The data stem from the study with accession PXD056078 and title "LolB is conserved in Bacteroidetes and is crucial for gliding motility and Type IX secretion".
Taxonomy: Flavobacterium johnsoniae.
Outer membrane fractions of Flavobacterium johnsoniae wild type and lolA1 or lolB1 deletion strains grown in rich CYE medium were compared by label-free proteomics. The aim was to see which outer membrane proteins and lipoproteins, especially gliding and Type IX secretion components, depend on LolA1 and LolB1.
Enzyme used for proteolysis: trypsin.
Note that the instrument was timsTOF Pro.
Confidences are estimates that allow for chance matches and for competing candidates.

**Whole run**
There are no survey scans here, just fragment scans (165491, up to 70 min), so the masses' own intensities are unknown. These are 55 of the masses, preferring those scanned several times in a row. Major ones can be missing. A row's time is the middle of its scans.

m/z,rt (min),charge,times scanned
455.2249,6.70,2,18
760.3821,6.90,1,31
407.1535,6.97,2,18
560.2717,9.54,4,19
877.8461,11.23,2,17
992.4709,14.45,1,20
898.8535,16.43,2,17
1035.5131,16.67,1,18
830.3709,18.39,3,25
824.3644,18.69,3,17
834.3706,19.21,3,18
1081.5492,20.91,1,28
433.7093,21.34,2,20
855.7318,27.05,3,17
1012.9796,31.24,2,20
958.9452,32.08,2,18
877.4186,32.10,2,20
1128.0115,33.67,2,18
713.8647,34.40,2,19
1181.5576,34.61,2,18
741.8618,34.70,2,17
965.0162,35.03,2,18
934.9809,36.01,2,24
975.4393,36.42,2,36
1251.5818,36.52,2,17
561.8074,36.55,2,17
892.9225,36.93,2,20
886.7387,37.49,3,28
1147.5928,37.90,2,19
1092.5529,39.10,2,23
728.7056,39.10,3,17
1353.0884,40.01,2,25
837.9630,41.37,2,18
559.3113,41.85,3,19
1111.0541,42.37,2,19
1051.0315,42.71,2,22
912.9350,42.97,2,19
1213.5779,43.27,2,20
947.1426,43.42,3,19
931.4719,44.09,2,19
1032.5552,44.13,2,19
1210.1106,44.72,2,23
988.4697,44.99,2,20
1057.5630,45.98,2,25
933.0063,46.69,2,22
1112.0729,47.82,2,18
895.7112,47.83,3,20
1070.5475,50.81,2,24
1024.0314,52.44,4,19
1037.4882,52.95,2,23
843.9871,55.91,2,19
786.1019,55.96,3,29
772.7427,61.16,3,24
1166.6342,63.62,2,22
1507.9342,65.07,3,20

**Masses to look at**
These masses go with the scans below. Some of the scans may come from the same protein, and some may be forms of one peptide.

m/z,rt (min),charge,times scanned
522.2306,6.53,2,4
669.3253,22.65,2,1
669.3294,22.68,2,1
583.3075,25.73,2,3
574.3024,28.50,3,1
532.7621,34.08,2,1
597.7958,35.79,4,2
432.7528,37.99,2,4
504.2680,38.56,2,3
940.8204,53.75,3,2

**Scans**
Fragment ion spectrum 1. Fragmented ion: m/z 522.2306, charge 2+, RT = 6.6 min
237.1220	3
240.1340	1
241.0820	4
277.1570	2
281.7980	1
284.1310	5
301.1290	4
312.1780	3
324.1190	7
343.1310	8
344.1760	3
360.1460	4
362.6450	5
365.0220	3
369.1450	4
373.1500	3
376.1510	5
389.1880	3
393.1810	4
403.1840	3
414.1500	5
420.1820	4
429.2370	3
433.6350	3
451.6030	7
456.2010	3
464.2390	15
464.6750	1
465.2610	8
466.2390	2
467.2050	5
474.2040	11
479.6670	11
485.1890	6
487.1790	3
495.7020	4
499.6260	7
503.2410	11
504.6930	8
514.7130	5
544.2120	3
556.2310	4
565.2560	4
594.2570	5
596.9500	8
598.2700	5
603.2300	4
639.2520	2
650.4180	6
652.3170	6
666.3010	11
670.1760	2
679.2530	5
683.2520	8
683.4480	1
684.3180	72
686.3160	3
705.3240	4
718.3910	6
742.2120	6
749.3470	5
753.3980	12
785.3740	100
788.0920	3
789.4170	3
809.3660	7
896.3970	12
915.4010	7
Identified fragments: no assignments
Top candidate: unknown

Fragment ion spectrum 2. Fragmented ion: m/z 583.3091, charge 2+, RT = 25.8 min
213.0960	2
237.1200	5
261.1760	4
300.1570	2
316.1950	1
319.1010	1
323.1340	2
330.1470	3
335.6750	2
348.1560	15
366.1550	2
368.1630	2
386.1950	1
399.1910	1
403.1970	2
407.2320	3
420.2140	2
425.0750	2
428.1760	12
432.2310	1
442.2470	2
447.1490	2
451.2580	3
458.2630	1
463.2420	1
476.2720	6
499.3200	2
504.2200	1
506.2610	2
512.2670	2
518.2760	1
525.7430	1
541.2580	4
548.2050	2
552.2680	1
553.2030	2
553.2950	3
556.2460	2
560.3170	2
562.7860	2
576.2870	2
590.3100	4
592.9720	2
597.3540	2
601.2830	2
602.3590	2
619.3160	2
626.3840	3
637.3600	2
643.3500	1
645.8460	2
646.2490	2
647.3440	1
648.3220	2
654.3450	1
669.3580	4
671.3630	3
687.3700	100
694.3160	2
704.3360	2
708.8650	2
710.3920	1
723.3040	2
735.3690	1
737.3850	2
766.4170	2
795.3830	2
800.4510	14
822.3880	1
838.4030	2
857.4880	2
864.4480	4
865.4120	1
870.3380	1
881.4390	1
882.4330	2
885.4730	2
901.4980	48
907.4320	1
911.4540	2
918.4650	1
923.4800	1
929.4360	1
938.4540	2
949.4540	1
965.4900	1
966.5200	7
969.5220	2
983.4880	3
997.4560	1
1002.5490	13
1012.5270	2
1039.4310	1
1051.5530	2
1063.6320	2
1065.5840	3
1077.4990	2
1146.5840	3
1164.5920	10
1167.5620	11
Identified fragments: y(6) = 687.3700; y(8) = 901.4980; b(3)-18 = 348.1560; y(7) = 800.4510; y(9) = 1002.5490; int PNTD = 428.1760; y(4) = 476.2720; a(2) = 237.1200; int PNTDI = 541.2580; y(6)-18 = 669.3580; y(5) = 590.3100; y(8)^2 = 451.2580; y(8)-18^2 = 442.2470; y(6)-17^2 = 335.6750; y(4)-18 = 458.2630
Top candidate: YTTLPNTDIK (prob. 0.50); YTTIPNTDIK (prob. 0.50)
These differ only by I and L, which have the same mass.
From: Protein tas (Fjoh_0830, A5FLP8)

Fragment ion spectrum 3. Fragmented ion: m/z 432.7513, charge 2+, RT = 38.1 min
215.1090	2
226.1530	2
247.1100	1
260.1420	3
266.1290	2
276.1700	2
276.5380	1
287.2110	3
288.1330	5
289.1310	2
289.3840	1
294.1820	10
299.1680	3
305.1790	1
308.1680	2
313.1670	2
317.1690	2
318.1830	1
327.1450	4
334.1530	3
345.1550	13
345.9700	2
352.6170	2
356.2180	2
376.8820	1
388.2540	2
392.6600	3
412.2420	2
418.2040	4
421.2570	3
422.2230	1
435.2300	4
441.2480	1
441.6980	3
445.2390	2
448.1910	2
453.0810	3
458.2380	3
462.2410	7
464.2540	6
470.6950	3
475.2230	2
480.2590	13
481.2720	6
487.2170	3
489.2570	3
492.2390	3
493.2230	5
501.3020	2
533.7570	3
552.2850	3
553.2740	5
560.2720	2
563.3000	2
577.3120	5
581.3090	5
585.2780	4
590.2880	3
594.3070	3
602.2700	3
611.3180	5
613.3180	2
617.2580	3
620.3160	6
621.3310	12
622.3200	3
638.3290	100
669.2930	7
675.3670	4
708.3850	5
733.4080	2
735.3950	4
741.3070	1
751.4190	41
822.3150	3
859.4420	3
Identified fragments: y(5) = 638.3290; y(6) = 751.4190; y(3) = 480.2590; int GTW = 345.1550; y(2) = 294.1820; y(5)-18 = 620.3160; y(4) = 581.3090; int TW = 288.1330; int GTW-18 = 327.1450; int WF = 334.1530; int IGTW = 458.2380; int TW-28 = 260.1420; y(4)-18 = 563.3000; y(2)-18 = 276.1700; y(6)-18 = 733.4080
Top candidate: IIGTWFK (prob. 0.99)
From: Protein tas (Fjoh_0830, A5FLP8)

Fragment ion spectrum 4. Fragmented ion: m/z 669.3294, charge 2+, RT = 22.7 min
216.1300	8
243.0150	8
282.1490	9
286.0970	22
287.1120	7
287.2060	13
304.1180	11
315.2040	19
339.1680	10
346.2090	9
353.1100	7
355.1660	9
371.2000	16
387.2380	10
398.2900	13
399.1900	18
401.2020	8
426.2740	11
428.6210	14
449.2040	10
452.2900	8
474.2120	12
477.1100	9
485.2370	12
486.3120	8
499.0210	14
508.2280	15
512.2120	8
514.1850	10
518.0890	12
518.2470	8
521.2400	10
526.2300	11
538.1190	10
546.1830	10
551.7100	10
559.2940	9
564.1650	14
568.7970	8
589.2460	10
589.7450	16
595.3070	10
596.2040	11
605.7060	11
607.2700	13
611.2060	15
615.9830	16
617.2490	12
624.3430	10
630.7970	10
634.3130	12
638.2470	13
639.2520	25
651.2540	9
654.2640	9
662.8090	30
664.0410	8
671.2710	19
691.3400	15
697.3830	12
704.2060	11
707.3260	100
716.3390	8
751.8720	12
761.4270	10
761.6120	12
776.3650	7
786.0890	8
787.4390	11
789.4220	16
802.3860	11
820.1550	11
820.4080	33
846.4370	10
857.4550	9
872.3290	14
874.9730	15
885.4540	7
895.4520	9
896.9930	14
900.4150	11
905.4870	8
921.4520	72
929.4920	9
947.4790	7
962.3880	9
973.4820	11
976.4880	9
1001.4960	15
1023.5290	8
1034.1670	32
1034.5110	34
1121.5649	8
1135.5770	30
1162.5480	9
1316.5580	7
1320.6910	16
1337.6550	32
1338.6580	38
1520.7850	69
Identified fragments: y(6) = 707.3260; y(8) = 921.4520; parent M+1 = 1338.6580; y(7) = 820.4080; parent = 1337.6550; y(10) = 1135.5770; b(4)-18 = 399.1900; y(4)-17 = 474.2120; b(3) = 304.1180; y(7)-18 = 802.3860; y(5)-17 = 589.2460; y(10)-18^2 = 559.2940; b(5) = 518.2470
Top candidate: SDTITLTDNTEK (prob. 0.90)
From: Hypothetical lipoprotein (Fjoh_2219, A5FHS8)

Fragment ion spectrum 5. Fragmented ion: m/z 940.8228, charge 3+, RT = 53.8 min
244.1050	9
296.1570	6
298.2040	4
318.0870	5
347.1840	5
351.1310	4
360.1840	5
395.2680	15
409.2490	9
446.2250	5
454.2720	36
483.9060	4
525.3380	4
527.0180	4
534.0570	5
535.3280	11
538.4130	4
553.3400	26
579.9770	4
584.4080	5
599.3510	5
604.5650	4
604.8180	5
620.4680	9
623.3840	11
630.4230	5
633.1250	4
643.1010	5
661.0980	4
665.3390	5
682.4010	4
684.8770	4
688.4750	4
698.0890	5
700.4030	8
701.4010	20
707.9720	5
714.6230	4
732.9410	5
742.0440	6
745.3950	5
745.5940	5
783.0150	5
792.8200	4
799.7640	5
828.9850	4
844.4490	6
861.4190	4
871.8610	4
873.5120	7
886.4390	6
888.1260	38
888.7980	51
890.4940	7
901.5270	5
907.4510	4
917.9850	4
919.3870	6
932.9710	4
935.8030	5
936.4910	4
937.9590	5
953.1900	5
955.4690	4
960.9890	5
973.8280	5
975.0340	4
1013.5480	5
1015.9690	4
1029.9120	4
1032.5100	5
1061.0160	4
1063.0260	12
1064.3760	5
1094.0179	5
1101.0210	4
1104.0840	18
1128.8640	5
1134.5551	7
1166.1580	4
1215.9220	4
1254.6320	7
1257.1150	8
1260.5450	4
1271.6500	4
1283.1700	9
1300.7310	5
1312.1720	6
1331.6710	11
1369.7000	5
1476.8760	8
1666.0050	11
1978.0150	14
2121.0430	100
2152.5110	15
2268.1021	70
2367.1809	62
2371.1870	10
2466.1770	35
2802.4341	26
Identified fragments: y(19) = 2121.0430; y(20) = 2268.1021; y(21) = 2367.1809; y(24)^3 = 888.1260; b(5) = 454.2720; b(6) = 553.3400; int PVVV = 395.2680; b(6)-18 = 535.3280; y(24)^2 = 1331.6710; y(23)^2 = 1283.1700; b(7) = 700.4030; y(20)^2 = 1134.5551; b(9) = 844.4490; y(4) = 446.2250; y(18)^2 = 1032.5100; a(6) = 525.3380; y(19)^2 = 1061.0160; b(7)-18 = 682.4010; y(16)^2 = 907.4510
Top candidate: GTPVVVFGSYDFDGPKPWLQLASDPK (prob. 0.90)
From: Hypothetical lipoprotein (Fjoh_2219, A5FHS8)

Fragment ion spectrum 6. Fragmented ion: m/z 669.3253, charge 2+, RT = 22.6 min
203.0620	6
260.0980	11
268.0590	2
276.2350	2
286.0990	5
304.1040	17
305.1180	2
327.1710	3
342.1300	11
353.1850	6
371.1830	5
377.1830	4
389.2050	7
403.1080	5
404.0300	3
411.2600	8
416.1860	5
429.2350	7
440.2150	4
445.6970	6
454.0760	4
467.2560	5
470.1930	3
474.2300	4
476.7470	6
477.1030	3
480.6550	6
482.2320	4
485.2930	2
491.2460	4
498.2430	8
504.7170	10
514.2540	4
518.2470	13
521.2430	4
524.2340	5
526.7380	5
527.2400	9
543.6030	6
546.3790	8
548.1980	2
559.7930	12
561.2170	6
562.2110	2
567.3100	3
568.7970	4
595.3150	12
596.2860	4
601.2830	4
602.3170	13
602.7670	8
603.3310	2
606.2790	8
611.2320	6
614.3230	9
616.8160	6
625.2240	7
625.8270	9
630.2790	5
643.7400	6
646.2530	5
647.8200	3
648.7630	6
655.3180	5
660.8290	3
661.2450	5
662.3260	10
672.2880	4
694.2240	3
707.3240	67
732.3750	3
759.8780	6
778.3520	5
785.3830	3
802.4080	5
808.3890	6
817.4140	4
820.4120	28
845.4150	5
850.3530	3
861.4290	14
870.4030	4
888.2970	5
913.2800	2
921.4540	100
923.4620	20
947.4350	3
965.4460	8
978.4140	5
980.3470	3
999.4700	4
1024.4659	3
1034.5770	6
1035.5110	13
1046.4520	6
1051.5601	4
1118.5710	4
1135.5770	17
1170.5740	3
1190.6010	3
The same precursor as scan 4 and at about the same time. The peaks in common include scan 4's b(5), y(6), y(7), y(8) and y(10).
Identified fragments: y(8) = 921.4540; y(6) = 707.3240; y(7) = 820.4120; y(10) = 1135.5770; b(5) = 518.2470; y(10)-17^2 = 559.7930; y(5) = 606.2790; y(11)-18^2 = 616.8160; b(3)-18 = 286.0990; y(7)-18 = 802.4080; y(4) = 491.2460; y(10)-17 = 1118.5710; b(7) = 732.3750
Top candidate: SDTITLTDNTEK (prob. 0.99)
From: Hypothetical lipoprotein (Fjoh_2219, A5FHS8)

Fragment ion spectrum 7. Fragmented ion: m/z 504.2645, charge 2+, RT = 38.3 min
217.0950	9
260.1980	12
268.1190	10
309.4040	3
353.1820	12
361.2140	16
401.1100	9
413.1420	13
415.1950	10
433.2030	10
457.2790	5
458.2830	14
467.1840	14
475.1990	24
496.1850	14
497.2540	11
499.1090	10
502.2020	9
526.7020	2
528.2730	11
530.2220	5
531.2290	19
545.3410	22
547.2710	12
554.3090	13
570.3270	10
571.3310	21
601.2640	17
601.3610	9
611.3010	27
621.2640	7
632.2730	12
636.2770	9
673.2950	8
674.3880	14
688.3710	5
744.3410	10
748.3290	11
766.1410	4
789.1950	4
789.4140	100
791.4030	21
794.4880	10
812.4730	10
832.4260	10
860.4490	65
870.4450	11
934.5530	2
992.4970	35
Identified fragments: y(6) = 789.4140; y(7) = 860.4490; y(4) = 545.3410; y(5) = 674.3880; y(2) = 260.1980; b(6) = 748.3290; int EWV = 415.1950; int DEWV = 530.2220
Top candidate: FADEWVLK (prob. 0.99)
From: Hypothetical lipoprotein (Fjoh_2219, A5FHS8)

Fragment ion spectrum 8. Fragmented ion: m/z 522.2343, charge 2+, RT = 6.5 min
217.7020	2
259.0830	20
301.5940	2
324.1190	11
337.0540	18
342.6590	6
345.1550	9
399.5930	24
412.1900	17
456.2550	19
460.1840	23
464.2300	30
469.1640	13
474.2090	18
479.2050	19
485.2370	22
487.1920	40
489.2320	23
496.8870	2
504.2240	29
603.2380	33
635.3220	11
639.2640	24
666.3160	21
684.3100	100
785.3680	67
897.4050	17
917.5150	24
Identified fragments: y(6) = 684.3100; y(7) = 785.3680; y(4) = 464.2300; y(5)-17 = 504.2240; y(6)-18 = 666.3160; y(6)^2 = 342.6590
Top candidate: EETYGSTEK (prob. 0.35); anything else (prob. 0.65)
From: Protein tas (Fjoh_0830, A5FLP8), if the peptide is right

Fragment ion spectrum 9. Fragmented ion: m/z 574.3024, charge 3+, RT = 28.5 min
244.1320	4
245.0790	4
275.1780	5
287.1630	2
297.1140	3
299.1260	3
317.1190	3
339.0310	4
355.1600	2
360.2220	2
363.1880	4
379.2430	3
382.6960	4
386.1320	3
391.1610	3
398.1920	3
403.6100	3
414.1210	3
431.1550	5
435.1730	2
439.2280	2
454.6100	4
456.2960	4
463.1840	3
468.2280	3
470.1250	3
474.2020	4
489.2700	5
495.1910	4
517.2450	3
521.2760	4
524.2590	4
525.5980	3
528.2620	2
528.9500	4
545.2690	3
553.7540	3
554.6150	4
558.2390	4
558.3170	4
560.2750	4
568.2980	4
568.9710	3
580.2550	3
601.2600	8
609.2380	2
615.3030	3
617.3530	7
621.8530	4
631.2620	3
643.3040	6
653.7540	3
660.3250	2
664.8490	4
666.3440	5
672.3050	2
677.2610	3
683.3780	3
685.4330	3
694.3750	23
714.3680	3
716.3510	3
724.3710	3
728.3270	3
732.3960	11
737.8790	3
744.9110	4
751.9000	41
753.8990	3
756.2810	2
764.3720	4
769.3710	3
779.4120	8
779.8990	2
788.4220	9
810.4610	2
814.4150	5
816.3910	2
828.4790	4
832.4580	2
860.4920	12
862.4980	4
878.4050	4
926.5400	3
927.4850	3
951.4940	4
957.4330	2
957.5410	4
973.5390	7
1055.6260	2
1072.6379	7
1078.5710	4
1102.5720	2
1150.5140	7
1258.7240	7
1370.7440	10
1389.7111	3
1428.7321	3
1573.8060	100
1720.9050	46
Identified fragments: y(13) = 1573.8060; parent = 1720.9050; y(12)^2 = 751.9000; y(11)^2 = 694.3750; y(7) = 860.4920; y(6) = 732.3960; y(11)-17 = 1370.7440; y(5) = 617.3530; y(9) = 1072.6379; y(10) = 1258.7240; y(4) = 489.2700; int DEW = 431.1550; int DE = 245.0790; parent-18^3 = 568.2980; int KD = 244.1320; b(5)-18 = 631.2620; b(4) = 463.1840; y(6)-18 = 714.3680; y(9)-17 = 1055.6260; y(3) = 360.2220
Top candidate: FADEWVLKDKENVK (prob. 0.99)
From: Hypothetical lipoprotein (Fjoh_2219, A5FHS8)

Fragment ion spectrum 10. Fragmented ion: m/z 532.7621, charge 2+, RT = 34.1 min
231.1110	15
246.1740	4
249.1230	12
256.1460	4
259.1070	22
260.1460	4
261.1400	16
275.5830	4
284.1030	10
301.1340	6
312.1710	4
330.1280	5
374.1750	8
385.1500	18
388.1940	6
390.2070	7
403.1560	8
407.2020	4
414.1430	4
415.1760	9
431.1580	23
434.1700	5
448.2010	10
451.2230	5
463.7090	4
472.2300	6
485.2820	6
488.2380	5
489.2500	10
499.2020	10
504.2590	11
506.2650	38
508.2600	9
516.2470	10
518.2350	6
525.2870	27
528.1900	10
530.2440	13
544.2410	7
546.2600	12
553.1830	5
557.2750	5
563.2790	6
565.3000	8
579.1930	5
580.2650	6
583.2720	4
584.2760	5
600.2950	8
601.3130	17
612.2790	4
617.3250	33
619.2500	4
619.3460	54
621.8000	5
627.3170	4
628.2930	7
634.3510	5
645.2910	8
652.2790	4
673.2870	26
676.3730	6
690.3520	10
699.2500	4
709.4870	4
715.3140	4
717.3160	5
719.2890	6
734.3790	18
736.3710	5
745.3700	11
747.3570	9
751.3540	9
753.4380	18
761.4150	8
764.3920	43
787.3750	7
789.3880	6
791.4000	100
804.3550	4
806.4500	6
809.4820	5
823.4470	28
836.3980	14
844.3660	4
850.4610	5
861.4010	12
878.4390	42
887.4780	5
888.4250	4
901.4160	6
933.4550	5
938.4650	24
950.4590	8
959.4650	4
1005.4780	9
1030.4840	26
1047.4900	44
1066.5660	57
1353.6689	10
Identified fragments: y(6) = 764.3920; y(7) = 878.4390; y(5) = 617.3250; y(7)-17 = 861.4010; b(3) = 448.2010; b(2)-17 = 284.1030; y(6)-17 = 747.3570; y(5)-17 = 600.2950; b(4)-18 = 544.2410; b(2) = 301.1340; b(6) = 804.3550
Top candidate: WNFNIENK (prob. 0.90)
From: Hypothetical lipoprotein (Fjoh_2219, A5FHS8)

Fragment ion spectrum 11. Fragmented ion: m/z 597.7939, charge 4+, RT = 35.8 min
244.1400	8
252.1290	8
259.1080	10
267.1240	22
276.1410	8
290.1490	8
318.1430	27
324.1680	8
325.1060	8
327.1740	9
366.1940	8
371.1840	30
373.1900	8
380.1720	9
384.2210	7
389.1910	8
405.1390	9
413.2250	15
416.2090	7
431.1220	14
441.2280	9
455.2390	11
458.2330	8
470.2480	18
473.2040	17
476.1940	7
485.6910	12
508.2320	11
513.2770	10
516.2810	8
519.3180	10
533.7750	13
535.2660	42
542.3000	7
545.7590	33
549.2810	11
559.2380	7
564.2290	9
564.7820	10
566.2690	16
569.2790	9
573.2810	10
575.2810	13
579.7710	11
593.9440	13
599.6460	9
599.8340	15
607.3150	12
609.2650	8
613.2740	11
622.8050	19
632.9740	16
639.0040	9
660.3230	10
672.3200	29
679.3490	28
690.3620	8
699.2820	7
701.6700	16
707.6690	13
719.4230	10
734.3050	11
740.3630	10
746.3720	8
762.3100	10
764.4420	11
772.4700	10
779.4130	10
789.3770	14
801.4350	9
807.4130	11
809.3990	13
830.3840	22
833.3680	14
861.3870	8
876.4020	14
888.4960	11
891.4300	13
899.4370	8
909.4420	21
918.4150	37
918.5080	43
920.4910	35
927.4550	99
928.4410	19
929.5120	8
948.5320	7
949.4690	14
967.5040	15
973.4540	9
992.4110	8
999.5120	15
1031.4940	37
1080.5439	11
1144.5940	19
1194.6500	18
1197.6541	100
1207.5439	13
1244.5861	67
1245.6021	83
Identified fragments: y(8) = 927.4550; y(11) = 1244.5861; y(4) = 535.2660; b(9) = 1031.4940; y(9)^2 = 545.7590; y(6)-18^2 = 371.1840; y(5) = 672.3200; y(12)^2 = 679.3490; int PGY = 318.1430; y(7) = 830.3840; y(8)-18 = 909.4420; b(10) = 1144.5940; y(11)^2 = 622.8050; int VGFH = 441.2280
Top candidate: LGVGFHQYELPGYPASHSC[Carbamidomethyl]LR (prob. 0.90)
From: Hypothetical lipoprotein (Fjoh_2219, A5FHS8)

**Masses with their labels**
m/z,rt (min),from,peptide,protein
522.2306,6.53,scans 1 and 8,EETYGSTEK (only a guess),"Protein tas (A5FLP8), if the peptide is right"
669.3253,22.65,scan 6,SDTITLTDNTEK,Hypothetical lipoprotein (A5FHS8)
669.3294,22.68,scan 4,SDTITLTDNTEK,Hypothetical lipoprotein (A5FHS8)
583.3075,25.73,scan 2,YTTLPNTDIK (I or L uncertain),Protein tas (A5FLP8)
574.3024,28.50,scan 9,FADEWVLKDKENVK,Hypothetical lipoprotein (A5FHS8)
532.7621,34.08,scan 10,WNFNIENK,Hypothetical lipoprotein (A5FHS8)
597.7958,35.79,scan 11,LGVGFHQYELPGYPASHSC[Carbamidomethyl]LR,Hypothetical lipoprotein (A5FHS8)
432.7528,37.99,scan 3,IIGTWFK,Protein tas (A5FLP8)
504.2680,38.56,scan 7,FADEWVLK,Hypothetical lipoprotein (A5FHS8)
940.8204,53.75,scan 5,GTPVVVFGSYDFDGPKPWLQLASDPK,Hypothetical lipoprotein (A5FHS8)

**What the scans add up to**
- Scans 2 and 3: 2 peptides of Protein tas (Fjoh_0830, A5FLP8). These scans cover residues 3-12 and 68-74 of its 345 residues. Scan 8 may belong here too.
- Scans 4, 5, 6, 7, 9, 10 and 11: 6 peptides of Hypothetical lipoprotein (Fjoh_2219, A5FHS8). These scans cover residues 25-36, 181-209, 221-234 and 237-262 of its 298 residues.